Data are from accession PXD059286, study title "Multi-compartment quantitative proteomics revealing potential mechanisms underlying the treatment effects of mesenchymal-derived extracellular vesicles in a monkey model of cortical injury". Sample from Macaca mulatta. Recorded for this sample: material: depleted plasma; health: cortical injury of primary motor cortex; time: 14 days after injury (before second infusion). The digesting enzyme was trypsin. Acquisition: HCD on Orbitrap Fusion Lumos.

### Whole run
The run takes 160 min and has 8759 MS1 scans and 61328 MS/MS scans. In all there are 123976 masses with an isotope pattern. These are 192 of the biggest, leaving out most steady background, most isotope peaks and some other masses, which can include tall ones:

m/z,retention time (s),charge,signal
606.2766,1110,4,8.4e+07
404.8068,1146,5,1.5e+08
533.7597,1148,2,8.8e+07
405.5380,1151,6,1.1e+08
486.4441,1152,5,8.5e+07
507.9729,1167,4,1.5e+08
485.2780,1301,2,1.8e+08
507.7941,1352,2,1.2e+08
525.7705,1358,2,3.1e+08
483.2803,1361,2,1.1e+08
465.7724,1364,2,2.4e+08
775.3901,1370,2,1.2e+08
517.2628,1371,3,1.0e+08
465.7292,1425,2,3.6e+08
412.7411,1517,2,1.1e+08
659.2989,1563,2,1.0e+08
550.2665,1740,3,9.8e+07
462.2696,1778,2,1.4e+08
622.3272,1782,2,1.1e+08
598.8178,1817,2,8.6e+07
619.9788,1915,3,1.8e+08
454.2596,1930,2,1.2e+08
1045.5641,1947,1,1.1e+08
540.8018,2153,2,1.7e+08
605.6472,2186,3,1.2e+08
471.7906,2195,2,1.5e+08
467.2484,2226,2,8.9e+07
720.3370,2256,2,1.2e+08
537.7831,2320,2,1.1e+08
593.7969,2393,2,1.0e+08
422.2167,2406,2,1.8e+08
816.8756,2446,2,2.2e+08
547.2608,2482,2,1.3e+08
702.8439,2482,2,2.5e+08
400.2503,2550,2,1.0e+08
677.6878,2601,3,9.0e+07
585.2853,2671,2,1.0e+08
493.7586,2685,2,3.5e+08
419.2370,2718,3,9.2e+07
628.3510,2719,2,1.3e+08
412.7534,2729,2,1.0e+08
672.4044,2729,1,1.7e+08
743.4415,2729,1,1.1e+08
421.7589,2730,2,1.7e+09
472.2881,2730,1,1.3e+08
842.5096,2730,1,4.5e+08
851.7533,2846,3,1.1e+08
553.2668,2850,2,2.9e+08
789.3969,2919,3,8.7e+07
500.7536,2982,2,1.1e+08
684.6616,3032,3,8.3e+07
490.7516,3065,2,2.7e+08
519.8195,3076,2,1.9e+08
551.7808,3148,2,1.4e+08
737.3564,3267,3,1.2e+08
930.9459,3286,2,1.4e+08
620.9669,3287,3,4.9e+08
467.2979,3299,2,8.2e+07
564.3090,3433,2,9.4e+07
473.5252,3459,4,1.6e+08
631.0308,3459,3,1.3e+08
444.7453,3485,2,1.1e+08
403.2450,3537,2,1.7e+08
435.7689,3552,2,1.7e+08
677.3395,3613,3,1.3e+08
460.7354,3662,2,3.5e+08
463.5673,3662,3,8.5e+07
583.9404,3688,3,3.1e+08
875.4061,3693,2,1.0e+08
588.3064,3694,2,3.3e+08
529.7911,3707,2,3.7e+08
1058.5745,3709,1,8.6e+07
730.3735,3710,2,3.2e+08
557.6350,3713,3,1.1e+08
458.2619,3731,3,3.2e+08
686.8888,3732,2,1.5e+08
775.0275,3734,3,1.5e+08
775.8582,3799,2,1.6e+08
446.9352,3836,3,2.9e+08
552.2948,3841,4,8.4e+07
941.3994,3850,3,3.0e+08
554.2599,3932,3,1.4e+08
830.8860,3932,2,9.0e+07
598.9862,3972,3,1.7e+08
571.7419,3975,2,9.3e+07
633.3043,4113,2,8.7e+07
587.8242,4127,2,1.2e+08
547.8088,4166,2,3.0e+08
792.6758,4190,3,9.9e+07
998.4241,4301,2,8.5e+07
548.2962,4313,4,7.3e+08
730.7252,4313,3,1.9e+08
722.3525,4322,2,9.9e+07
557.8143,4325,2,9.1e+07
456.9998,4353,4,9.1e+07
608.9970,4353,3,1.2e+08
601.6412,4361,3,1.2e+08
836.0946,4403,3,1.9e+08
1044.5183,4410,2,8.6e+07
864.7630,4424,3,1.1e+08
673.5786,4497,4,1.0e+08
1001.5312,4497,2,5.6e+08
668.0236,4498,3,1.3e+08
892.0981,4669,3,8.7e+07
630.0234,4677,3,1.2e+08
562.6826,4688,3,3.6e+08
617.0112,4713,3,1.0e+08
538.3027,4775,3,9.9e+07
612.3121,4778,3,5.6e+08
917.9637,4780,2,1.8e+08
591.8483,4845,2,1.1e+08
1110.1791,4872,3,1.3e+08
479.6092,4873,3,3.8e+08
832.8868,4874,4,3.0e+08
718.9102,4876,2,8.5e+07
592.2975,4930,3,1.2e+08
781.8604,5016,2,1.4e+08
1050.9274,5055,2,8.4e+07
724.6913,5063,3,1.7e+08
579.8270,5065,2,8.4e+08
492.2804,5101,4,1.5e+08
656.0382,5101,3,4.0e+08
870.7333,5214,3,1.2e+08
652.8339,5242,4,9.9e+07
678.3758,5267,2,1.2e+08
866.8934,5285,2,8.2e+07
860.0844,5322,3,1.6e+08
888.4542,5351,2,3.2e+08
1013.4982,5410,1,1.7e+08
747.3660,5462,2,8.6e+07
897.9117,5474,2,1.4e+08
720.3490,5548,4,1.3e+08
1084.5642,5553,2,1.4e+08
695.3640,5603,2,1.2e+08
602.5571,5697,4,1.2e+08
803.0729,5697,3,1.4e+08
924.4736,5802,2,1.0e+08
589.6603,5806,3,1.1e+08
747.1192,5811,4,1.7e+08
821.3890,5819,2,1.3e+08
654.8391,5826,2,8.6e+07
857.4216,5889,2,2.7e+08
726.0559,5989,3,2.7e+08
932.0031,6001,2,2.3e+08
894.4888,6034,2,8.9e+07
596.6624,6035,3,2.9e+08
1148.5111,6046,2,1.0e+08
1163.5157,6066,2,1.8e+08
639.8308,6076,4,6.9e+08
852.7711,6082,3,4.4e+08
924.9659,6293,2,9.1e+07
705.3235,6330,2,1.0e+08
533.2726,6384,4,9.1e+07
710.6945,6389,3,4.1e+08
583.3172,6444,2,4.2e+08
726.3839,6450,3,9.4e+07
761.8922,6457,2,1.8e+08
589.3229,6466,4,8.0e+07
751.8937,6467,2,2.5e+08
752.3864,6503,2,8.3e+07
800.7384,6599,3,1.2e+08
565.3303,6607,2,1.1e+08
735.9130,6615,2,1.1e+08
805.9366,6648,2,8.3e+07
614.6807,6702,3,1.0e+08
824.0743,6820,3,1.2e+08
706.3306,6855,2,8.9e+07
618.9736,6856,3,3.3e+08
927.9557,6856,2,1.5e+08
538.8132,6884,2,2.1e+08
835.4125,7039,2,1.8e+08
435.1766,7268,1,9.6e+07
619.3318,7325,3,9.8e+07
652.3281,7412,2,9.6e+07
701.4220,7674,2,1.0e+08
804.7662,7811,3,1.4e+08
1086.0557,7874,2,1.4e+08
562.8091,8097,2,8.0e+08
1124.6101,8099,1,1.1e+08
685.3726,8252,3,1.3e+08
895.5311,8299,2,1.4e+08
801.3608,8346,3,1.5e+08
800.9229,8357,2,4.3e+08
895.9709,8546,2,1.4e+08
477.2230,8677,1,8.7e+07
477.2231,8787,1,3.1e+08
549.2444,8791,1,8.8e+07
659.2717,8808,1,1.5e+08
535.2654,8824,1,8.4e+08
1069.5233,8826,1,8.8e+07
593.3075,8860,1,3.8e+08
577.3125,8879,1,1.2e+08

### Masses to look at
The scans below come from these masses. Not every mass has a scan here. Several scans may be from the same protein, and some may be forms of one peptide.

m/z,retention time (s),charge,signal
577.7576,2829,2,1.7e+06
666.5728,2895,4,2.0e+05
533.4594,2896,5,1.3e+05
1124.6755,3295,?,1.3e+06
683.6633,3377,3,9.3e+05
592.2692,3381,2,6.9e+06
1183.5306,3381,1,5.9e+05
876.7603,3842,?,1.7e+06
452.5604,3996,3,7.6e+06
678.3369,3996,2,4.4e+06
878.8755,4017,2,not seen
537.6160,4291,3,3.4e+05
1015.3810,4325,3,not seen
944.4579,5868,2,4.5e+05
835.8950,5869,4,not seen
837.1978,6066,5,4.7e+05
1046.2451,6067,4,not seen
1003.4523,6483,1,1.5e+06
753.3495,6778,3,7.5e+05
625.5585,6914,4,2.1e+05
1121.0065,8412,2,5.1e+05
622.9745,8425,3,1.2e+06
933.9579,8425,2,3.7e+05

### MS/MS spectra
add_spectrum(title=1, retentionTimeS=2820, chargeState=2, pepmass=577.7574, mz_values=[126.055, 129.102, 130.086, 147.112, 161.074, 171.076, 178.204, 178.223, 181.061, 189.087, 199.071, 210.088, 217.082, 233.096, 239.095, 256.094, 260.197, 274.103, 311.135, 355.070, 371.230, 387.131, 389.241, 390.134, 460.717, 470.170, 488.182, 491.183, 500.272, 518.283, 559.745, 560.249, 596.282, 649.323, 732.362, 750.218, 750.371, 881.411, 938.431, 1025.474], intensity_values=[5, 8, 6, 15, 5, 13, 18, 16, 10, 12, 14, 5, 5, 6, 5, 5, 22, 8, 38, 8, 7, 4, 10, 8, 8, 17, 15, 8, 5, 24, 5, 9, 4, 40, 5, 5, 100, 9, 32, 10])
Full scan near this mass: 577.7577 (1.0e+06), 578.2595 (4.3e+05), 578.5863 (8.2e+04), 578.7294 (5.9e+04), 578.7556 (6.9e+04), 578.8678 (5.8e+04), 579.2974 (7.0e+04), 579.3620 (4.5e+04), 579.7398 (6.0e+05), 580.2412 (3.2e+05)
Best candidate: ESGMTMEELK, probability 99%
From: Complement component 4 binding protein beta (C4BPB, F6XIH5)
Assigned peaks: 129.10 y1-H2O; 130.09 y1-NH3; 147.11 y1; 189.09 a2; 199.07 b2-H2O; 217.08 b2; 233.10 MT internal; 256.09 b3-H2O; 260.20 y2; 274.10 b3; 371.23 y3-H2O; 387.13 b4-H2O; 389.24 y3; 390.13 MEE internal; 460.72 y8-H2O^2; 488.18 b5-H2O; 491.18 TMEE internal; 500.27 y4-H2O; 518.28 y4; 649.32 y5; 732.36 y6-H2O; 750.37 y6; 881.41 y7; 938.43 y8; 1025.47 y9

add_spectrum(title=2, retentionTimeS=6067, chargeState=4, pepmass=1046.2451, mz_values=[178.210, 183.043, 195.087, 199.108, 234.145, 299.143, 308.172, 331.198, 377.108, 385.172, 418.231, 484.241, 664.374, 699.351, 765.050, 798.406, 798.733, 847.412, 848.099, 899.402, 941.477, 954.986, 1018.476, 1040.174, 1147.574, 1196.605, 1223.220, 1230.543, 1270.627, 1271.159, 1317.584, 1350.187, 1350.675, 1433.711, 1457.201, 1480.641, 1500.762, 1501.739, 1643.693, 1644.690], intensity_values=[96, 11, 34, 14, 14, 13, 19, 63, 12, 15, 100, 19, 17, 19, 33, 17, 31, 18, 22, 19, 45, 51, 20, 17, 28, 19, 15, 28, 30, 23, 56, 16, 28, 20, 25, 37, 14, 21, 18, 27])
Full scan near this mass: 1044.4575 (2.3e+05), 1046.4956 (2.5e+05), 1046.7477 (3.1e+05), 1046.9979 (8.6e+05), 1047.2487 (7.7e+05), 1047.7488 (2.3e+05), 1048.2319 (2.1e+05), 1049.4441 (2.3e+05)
Best candidate: HGILYDEEKHKPFSQVPTGEVFYYSC[Carbamidomethyl]EYNFVSPSK, probability 90%
From: Sushi domain-containing protein (EGK_01828, G7MF05)
Assigned peaks: 195.09 b2; 199.11 PT internal; 234.15 y2; 308.17 b3; 331.20 y3; 385.17 PTGE internal; 418.23 y4; 484.24 PTGEV internal; 664.37 y6; 699.35 b6; 765.05 b20^3; 941.48 y8; 954.99 b16^2; 1196.61 b21^2; 1230.54 y10; 1317.58 y11; 1350.68 b11; 1480.64 y12; 1643.69 y13; 1644.69 y13 isotope

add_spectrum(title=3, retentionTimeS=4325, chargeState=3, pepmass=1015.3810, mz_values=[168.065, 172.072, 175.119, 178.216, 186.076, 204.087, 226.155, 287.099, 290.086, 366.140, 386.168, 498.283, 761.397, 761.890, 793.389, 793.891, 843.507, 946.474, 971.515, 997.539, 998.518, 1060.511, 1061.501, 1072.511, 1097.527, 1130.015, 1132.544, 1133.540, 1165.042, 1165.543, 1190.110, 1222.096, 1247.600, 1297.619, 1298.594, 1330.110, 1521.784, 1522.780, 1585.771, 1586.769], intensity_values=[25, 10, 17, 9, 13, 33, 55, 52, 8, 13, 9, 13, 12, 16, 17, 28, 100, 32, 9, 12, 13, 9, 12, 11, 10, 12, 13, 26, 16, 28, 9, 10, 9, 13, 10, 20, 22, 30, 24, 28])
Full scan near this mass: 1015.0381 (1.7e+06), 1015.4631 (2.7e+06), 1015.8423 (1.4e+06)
Best candidate: none found

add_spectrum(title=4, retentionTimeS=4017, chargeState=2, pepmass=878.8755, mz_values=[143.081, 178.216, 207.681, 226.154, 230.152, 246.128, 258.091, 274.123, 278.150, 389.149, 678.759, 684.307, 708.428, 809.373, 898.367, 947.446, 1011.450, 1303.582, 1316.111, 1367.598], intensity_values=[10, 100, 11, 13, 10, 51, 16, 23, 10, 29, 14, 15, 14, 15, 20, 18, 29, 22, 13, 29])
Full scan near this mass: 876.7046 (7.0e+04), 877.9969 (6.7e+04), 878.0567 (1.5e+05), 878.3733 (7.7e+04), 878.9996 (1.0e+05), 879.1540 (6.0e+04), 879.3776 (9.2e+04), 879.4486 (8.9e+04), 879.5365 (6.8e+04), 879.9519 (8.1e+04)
Best candidate: C[Carbamidomethyl]LDPC[Carbamidomethyl]VISQEMM[Oxidation]EK at M+1, probability 45%; C[Carbamidomethyl]LDPC[Carbamidomethyl]VISQEM[Oxidation]MEK at M+1, probability 45%
From: Sushi domain-containing protein (EGK_01828, G7MF05)
Assigned peaks (best match): 246.13 a2; 258.09 PC[Carbamidomethyl] internal; 274.12 b2; 389.15 b3; 684.31 y11^2; 898.37 y7; 947.45 y8-CH4SO; 1011.45 y8; 1367.60 y11

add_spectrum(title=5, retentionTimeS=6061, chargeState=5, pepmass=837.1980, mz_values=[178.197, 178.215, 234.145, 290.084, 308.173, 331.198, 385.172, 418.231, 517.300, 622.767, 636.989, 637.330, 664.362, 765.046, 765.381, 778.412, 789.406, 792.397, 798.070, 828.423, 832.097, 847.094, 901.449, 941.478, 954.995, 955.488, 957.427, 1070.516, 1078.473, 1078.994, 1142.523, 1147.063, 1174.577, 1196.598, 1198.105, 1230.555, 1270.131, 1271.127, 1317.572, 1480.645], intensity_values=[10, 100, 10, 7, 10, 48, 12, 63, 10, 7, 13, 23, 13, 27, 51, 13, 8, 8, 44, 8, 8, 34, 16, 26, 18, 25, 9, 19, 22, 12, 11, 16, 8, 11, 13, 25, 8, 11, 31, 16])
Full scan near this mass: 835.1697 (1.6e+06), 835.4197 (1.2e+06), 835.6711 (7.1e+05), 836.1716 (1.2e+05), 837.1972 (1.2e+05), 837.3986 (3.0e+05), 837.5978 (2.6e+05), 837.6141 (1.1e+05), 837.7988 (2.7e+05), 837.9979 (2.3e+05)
Same neutral mass as scan 2, in a different charge state and at about the same time. Recurring here: scan 2's y2, y3, y4, y6, y8, y10, y11 and y12.
Best candidate: HGILYDEEKHKPFSQVPTGEVFYYSC[Carbamidomethyl]EYNFVSPSK, probability 99%
From: Sushi domain-containing protein (EGK_01828, G7MF05)
Assigned peaks: 234.15 y2; 308.17 b3; 331.20 y3; 385.17 PTGE internal; 418.23 y4; 517.30 y5; 636.99 b16^3; 637.33 b16^3 isotope; 664.36 y6; 765.05 b20^3; 765.38 b20^3 isotope; 778.41 y7; 789.41 b13-NH3^2; 798.07 b21^3; 847.09 b22^3; 901.45 b23^3; 941.48 y8; 955.00 b16^2; 957.43 b8; 1070.52 y9; 1147.06 b20^2; 1196.60 b21^2; 1230.56 y10; 1270.13 b22^2; 1317.57 y11; 1480.65 y12

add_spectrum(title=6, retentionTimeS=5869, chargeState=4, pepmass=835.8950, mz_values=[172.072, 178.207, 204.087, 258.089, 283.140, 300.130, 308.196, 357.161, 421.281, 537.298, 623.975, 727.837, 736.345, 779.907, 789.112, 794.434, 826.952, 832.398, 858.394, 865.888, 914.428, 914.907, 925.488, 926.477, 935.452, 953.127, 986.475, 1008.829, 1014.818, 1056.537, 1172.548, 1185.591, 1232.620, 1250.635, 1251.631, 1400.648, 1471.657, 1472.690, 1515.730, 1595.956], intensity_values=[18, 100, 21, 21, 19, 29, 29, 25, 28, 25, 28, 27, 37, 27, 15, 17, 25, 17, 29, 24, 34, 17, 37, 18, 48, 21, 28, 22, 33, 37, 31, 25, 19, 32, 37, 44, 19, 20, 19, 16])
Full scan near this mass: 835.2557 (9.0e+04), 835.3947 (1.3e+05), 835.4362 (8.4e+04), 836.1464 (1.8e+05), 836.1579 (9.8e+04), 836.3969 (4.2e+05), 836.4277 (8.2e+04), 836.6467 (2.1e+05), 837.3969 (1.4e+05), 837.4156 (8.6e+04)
Best candidate: NGQWSERPKC[Carbamidomethyl]LDPC[Carbamidomethyl]VISQEMMEKYNIK, probability 90%
From: Sushi domain-containing protein (EGK_01828, G7MF05)
Assigned peaks: 172.07 b2; 300.13 b3; 357.16 PC[Carbamidomethyl]V internal; 537.30 y4; 623.98 y15^3; 727.84 b12-NH3^2; 736.35 b12^2; 794.43 y6; 858.39 b7; 914.43 b15^2; 925.49 y7; 935.45 y15^2; 1056.54 y8; 1400.65 y11; 1471.66 b12

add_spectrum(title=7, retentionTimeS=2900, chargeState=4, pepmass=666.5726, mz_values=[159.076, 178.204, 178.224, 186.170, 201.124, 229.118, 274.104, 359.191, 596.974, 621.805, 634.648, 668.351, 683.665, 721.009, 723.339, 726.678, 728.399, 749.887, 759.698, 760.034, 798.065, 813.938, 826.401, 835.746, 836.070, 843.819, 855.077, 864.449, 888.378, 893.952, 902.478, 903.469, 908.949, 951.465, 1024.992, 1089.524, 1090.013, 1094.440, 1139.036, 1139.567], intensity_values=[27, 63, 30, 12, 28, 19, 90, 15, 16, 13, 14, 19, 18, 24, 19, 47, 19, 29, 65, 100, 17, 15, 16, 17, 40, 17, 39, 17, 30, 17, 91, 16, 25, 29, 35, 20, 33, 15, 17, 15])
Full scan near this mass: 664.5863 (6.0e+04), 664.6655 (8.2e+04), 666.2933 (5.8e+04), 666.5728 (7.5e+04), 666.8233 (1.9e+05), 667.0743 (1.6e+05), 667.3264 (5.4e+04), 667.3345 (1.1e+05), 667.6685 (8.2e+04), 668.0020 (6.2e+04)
Best candidate: TGDIVEFDC[Carbamidomethyl]KYGYRPTKSHSFR, probability 90%
From: Sushi domain-containing protein (EGK_01828, G7MF05)
Assigned peaks: 159.08 b2; 274.10 b3; 634.65 y15^3; 668.35 y11^2; 683.67 y16^3; 726.68 y17^3; 749.89 y12^2; 759.70 y18^3; 760.03 y18^3 isotope; 813.94 y13^2; 835.75 y20^3; 893.95 y14^2; 951.47 y15^2; 1024.99 y16^2; 1089.52 y17^2; 1139.04 y18^2

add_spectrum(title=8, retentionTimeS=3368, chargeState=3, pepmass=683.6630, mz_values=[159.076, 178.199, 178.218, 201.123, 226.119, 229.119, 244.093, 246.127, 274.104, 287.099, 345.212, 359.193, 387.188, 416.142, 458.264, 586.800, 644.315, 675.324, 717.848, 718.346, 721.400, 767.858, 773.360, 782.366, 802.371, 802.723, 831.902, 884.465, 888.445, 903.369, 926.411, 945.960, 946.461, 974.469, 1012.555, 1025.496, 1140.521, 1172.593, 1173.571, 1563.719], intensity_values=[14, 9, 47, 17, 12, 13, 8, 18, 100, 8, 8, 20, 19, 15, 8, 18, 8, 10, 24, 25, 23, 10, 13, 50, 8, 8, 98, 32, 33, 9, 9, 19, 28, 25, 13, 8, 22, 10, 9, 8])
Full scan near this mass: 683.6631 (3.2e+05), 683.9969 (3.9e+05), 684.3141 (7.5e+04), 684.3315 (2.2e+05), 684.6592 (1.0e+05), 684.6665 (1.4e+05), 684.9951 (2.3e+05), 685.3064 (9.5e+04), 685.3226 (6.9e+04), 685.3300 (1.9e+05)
Against scan 7, this peptide measures about 614.29 Da lighter. The peaks in common include that scan's b2 and b3. Moved by the same mass, divided by the ion's charge: scan 7's y14^2 to 586.80 (y9^2 here), y15^2 to 644.32 (y10^2 here), y16^2 to 717.85 (y11^2 here), y17^2 to 782.37 (y12^2 here), y18^2 to 831.90 (y13^2 here).
Best candidate: TGDIVEFDC[Carbamidomethyl]KYGYRPTK, probability 99%
From: Sushi domain-containing protein (EGK_01828, G7MF05)
Assigned peaks: 159.08 b2; 201.12 DI-CO internal; 229.12 DI internal; 274.10 b3; 345.21 y3; 359.19 a4; 387.19 b4; 586.80 y9^2; 644.32 y10^2; 717.85 y11^2; 718.35 y11^2 isotope; 721.40 y6; 773.36 y12-H2O^2; 782.37 y12^2; 831.90 y13^2; 884.47 y7; 888.45 y14^2; 945.96 y15^2; 946.46 y15^2 isotope; 974.47 y16^2; 1012.56 y8; 1172.59 y9; 1563.72 y12

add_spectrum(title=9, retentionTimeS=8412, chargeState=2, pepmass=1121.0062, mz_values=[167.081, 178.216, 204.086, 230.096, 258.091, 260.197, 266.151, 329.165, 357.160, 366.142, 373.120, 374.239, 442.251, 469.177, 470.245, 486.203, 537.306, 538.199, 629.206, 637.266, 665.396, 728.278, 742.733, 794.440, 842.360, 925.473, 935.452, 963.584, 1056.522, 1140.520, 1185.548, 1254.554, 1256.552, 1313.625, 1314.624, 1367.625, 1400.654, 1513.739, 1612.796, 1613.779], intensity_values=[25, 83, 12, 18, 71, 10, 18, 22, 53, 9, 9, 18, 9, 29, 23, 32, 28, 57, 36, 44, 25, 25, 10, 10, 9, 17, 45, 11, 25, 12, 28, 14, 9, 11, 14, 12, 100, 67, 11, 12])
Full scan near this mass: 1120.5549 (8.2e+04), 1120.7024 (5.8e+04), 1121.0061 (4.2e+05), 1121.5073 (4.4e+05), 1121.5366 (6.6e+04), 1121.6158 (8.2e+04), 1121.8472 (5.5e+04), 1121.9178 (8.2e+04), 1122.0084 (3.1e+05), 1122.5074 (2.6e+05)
Against scan 6, this peptide measures about 1099.55 Da lighter. Shared peaks include that scan's y4, y6, y7, y8, y11 and y15^2.
Best candidate: C[Pyro-carbamidomethyl]LDPC[Carbamidomethyl]VISQEMMEKYNIK, probability 70%
From: Sushi domain-containing protein (EGK_01828, G7MF05), if the peptide is right
Assigned peaks: 230.10 PC[Carbamidomethyl]-CO internal; 258.09 PC[Carbamidomethyl] internal; 260.20 y2; 357.16 PC[Carbamidomethyl]V internal; 373.12 DPC[Carbamidomethyl] internal; 374.24 y3; 469.18 b4; 470.25 PC[Carbamidomethyl]VI internal; 486.20 LDPC[Carbamidomethyl] internal; 537.31 y4; 629.21 b5; 665.40 y5; 728.28 b6; 794.44 y6; 925.47 y7; 935.45 y15^2; 1056.52 y8; 1185.55 y9; 1313.63 y10; 1314.62 y10 isotope; 1400.65 y11; 1513.74 y12; 1612.80 y13

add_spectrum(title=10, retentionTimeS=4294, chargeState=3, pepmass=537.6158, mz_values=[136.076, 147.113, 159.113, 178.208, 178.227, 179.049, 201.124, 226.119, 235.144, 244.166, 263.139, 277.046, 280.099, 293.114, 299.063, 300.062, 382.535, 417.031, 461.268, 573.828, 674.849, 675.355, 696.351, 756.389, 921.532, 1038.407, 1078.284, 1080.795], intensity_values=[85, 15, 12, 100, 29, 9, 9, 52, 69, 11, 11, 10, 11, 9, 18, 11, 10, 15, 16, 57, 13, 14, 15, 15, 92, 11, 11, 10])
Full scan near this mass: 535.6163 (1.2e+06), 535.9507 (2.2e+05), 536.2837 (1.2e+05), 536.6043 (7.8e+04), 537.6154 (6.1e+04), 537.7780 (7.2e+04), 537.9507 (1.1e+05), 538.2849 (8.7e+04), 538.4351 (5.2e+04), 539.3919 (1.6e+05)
Best candidate: VYSDPQPHIQWLK, probability 90%
From: Fibroblast growth factor receptor (FGFR1, F7A4U3)
Assigned peaks: 136.08 immonium Y; 147.11 y1; 226.12 PQ internal; 235.14 a2; 263.14 b2; 461.27 y7^2; 573.83 y9^2; 674.85 y11^2; 675.36 y11^2 isotope; 756.39 y12^2; 921.53 y7

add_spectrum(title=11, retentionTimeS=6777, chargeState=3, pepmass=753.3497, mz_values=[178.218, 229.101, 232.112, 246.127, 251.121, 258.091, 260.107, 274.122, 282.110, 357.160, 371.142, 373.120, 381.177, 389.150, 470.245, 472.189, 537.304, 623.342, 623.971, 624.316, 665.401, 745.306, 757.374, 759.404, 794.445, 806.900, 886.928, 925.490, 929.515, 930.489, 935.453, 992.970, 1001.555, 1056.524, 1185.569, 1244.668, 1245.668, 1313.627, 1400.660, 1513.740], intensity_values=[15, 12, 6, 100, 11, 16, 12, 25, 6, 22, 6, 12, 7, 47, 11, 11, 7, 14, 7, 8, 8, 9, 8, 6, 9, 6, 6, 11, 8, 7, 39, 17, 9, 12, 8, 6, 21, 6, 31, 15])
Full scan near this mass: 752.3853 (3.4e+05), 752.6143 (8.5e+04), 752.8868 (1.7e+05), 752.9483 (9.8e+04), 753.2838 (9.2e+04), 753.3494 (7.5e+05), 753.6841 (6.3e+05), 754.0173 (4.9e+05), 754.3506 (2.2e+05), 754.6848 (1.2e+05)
Against scan 6, the neutral mass is about 1082.52 Da lighter. Shared peaks include that scan's y4, y6, y7, y8, y11, y15^2 and y15^3.
Best candidate: C[Carbamidomethyl]LDPC[Carbamidomethyl]VISQEMMEKYNIK, probability 99%
From: Sushi domain-containing protein (EGK_01828, G7MF05)
Assigned peaks: 232.11 C[Carbamidomethyl]V-CO internal; 246.13 a2; 258.09 PC[Carbamidomethyl] internal; 260.11 C[Carbamidomethyl]V internal; 274.12 b2; 357.16 PC[Carbamidomethyl]V internal; 371.14 b3-H2O; 373.12 DPC[Carbamidomethyl] internal; 389.15 b3; 470.25 PC[Carbamidomethyl]VI internal; 472.19 DPC[Carbamidomethyl]V internal; 537.30 y4; 623.97 y15^3; 665.40 y5; 745.31 b6; 757.37 y12^2; 794.45 y6; 806.90 y13^2; 886.93 y14^2; 925.49 y7; 935.45 y15^2; 992.97 y16^2; 1056.52 y8; 1185.57 y9; 1313.63 y10; 1400.66 y11; 1513.74 y12

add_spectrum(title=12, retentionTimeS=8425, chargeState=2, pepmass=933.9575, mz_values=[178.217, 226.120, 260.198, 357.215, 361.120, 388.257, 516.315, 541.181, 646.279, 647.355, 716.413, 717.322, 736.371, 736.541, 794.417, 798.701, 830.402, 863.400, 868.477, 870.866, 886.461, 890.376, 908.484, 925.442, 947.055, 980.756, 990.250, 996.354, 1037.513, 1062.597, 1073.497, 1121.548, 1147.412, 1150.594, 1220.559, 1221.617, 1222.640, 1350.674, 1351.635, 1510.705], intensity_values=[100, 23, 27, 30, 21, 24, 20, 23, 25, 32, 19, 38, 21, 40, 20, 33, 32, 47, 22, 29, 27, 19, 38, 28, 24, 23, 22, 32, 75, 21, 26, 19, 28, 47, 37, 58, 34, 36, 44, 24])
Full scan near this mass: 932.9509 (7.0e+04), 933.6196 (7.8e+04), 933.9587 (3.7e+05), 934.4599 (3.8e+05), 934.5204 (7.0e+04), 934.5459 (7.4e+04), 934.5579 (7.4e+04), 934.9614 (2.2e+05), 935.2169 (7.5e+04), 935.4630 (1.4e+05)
Best candidate: KDLC[Carbamidomethyl]EAIENFMQQLK, probability 99%
From: Complement component 4 binding protein beta (C4BPB, F6XIH5)
Assigned peaks: 226.12 b2-H2O; 260.20 y2; 357.22 b3; 361.12 C[Carbamidomethyl]EA internal; 388.26 y3; 516.32 y4; 646.28 b5; 647.36 y5; 717.32 b6; 794.42 y6; 830.40 b7; 925.44 p-NH3^2; 1037.51 y8; 1073.50 b9; 1150.59 y9; 1220.56 b10; 1221.62 y10; 1350.67 y11; 1510.71 y12

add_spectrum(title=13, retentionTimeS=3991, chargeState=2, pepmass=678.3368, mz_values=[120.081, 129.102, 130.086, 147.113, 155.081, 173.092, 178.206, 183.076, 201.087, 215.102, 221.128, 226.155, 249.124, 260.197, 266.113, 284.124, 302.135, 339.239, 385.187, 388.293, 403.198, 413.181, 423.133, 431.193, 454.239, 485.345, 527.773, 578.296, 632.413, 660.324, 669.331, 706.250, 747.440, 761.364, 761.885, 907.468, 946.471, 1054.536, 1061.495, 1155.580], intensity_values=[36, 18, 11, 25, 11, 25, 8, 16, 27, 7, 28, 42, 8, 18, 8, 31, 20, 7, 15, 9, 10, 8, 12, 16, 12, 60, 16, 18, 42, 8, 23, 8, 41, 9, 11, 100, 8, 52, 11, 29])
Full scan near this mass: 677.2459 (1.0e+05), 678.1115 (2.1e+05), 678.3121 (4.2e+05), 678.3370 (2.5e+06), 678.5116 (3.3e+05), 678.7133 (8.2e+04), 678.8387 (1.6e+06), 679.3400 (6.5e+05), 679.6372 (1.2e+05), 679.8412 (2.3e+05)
Best candidate: EATFC[Carbamidomethyl]DFPKIK, probability 99%
From: Sushi domain-containing protein (EGK_01828, G7MF05)
Assigned peaks: 120.08 immonium F; 129.10 y1-H2O; 130.09 y1-NH3; 147.11 y1; 173.09 a2; 183.08 b2-H2O; 201.09 b2; 221.13 TF-CO internal; 226.16 PK internal; 249.12 TF internal; 260.20 y2; 284.12 b3-H2O; 302.14 b3; 339.24 PKI internal; 388.29 y3; 423.13 FC[Carbamidomethyl]D internal; 431.19 b4-H2O; 454.24 y7^2; 485.35 y4; 527.77 y8^2; 578.30 y9^2; 632.41 y5; 669.33 p-H2O^2; 706.25 b6-H2O; 747.44 y6; 907.47 y7; 1054.54 y8; 1155.58 y9

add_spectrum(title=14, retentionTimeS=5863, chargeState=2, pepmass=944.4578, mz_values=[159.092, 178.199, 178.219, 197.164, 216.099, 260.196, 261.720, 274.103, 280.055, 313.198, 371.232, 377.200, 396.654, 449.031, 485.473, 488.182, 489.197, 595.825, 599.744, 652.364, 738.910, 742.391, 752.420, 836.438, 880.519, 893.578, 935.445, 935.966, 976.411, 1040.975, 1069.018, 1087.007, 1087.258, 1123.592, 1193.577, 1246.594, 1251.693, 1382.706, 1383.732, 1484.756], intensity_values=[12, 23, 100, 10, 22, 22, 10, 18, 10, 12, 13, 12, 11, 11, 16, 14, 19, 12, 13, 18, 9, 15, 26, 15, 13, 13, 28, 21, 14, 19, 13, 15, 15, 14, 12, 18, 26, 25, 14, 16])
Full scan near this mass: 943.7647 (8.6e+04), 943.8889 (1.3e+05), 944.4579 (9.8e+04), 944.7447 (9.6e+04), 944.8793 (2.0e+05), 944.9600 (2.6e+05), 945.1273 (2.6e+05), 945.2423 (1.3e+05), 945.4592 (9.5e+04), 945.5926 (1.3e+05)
Relative to scan 1, the neutral mass is about 733.40 Da heavier. Shared peaks include that scan's b3 and y2. Moved by the same mass: scan 1's y1 to 880.52 (y7 here), y4 to 1251.69 (y10 here), y5 to 1382.71 (y11 here).
Best candidate: ESGMTMEELKYSLELK, probability 90%
From: Complement component 4 binding protein beta (C4BPB, F6XIH5)
Assigned peaks: 260.20 y2; 274.10 b3; 371.23 y3-H2O; 488.18 b5-H2O; 742.39 y12^2; 752.42 y6; 880.52 y7; 935.45 p-H2O^2; 1251.69 y10; 1382.71 y11

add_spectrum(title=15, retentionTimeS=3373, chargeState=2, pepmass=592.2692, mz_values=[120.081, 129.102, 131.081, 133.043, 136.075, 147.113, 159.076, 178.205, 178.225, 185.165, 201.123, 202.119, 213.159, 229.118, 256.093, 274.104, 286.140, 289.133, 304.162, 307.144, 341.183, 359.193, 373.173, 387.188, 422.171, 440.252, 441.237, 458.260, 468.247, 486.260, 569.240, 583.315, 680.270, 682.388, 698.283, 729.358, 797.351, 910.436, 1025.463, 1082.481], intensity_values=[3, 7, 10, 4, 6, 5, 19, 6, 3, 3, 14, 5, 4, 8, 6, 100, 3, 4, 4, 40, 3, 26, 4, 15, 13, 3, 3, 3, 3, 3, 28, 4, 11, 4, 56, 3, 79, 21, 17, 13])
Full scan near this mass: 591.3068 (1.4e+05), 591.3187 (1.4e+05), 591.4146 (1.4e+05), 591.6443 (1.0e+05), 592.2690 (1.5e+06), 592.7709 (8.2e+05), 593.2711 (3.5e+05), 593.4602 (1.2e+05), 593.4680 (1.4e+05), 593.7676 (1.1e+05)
Compared with scan 8, the neutral mass is about 865.44 Da lighter. Recurring here: scan 8's b2, b3 and b4. Moved by the same mass: that scan's y8 to 147.11 (y1 here), y9 to 307.14 (y2 here), y12 to 698.28 (y5 here).
Best candidate: TGDIVEFDC[Carbamidomethyl]K, probability 99%
From: Sushi domain-containing protein (EGK_01828, G7MF05)
Assigned peaks: 120.08 immonium F; 129.10 y1-H2O; 131.08 a2; 133.04 immonium C(cam); 147.11 y1; 159.08 b2; 185.17 IV-CO internal; 201.12 DI-CO internal; 213.16 IV internal; 229.12 DI internal; 256.09 b3-H2O; 274.10 b3; 286.14 GDI internal; 289.13 y2-H2O; 307.14 y2; 359.19 a4; 387.19 b4; 422.17 y3; 458.26 a5; 468.25 b5-H2O; 486.26 b5; 569.24 y4; 680.27 y5-H2O; 698.28 y5; 797.35 y6; 910.44 y7; 1025.46 y8; 1082.48 y9

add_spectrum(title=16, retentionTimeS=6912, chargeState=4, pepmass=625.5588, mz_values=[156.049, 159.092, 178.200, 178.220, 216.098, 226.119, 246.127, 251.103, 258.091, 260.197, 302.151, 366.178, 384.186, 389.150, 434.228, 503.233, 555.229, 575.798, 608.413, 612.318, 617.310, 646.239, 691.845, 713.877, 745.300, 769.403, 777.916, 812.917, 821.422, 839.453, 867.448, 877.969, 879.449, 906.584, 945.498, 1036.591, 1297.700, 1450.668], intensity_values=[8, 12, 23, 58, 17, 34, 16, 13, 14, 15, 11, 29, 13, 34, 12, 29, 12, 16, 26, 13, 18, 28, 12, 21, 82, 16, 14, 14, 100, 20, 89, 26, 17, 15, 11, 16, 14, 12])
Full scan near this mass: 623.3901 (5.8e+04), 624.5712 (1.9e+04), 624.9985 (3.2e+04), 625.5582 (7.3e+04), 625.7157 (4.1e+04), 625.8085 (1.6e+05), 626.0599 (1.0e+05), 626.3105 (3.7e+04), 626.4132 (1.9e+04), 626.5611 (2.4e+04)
Compared with scan 11, the neutral mass is about 241.18 Da heavier. Recurring here: scan 11's b3 and b6. Shifted by that mass, divided by the ion's charge: that scan's y5 to 906.58 (y7 here), y8 to 1297.70 (y10 here), y12^2 to 877.97 (y14^2 here).
Best candidate: C[Carbamidomethyl]LDPC[Carbamidomethyl]VISQEMMEKYNIKLK, probability 90%
From: Sushi domain-containing protein (EGK_01828, G7MF05)
Assigned peaks: 216.10 SQ internal; 246.13 a2; 258.09 PC[Carbamidomethyl] internal; 260.20 y2; 389.15 b3; 646.24 b5; 713.88 y11^2; 745.30 b6; 769.40 y12-NH3^2; 777.92 y12^2; 812.92 y13-NH3^2; 821.42 y13^2; 877.97 y14^2; 906.58 y7; 1297.70 y10

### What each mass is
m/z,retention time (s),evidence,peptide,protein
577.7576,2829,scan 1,ESGMTMEELK,C4BPB
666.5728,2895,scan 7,TGDIVEFDC[Carbamidomethyl]KYGYRPTKSHSFR,Sushi domain-containing protein (G7MF05)
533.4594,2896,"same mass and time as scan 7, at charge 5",TGDIVEFDC[Carbamidomethyl]KYGYRPTKSHSFR,Sushi domain-containing protein (G7MF05)
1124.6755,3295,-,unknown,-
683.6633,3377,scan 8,TGDIVEFDC[Carbamidomethyl]KYGYRPTK,Sushi domain-containing protein (G7MF05)
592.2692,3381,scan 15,TGDIVEFDC[Carbamidomethyl]K,Sushi domain-containing protein (G7MF05)
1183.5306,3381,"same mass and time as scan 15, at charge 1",TGDIVEFDC[Carbamidomethyl]K,Sushi domain-containing protein (G7MF05)
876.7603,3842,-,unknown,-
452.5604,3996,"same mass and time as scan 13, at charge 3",EATFC[Carbamidomethyl]DFPKIK,Sushi domain-containing protein (G7MF05)
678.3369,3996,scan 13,EATFC[Carbamidomethyl]DFPKIK,Sushi domain-containing protein (G7MF05)
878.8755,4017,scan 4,C[Carbamidomethyl]LDPC[Carbamidomethyl]VISQEMM[Oxidation]EK at M+1 (site uncertain),Sushi domain-containing protein (G7MF05)
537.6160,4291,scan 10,VYSDPQPHIQWLK,FGFR1
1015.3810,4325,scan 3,unknown,-
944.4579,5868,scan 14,ESGMTMEELKYSLELK,C4BPB
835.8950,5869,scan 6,NGQWSERPKC[Carbamidomethyl]LDPC[Carbamidomethyl]VISQEMMEKYNIK,Sushi domain-containing protein (G7MF05)
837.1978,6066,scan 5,HGILYDEEKHKPFSQVPTGEVFYYSC[Carbamidomethyl]EYNFVSPSK,Sushi domain-containing protein (G7MF05)
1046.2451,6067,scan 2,HGILYDEEKHKPFSQVPTGEVFYYSC[Carbamidomethyl]EYNFVSPSK,Sushi domain-containing protein (G7MF05)
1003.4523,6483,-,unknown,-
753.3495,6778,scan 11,C[Carbamidomethyl]LDPC[Carbamidomethyl]VISQEMMEKYNIK,Sushi domain-containing protein (G7MF05)
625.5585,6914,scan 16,C[Carbamidomethyl]LDPC[Carbamidomethyl]VISQEMMEKYNIKLK,Sushi domain-containing protein (G7MF05)
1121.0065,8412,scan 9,C[Pyro-carbamidomethyl]LDPC[Carbamidomethyl]VISQEMMEKYNIK (uncertain),"Sushi domain-containing protein (G7MF05), if the peptide is right"
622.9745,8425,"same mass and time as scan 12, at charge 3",KDLC[Carbamidomethyl]EAIENFMQQLK,C4BPB
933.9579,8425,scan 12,KDLC[Carbamidomethyl]EAIENFMQQLK,C4BPB

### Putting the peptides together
- Scans 1, 12 and 14: 3 peptides of Complement component 4 binding protein beta (C4BPB, F6XIH5). These scans cover residues 213-243 of its 252 residues.
- Scans 2, 4, 5, 6, 7, 8, 11, 13, 15 and 16: 9 peptides of Sushi domain-containing protein (EGK_01828, G7MF05). These scans cover residues 19-64, 194-222 and 233-254 of its 270 residues. Scan 9 may belong here too.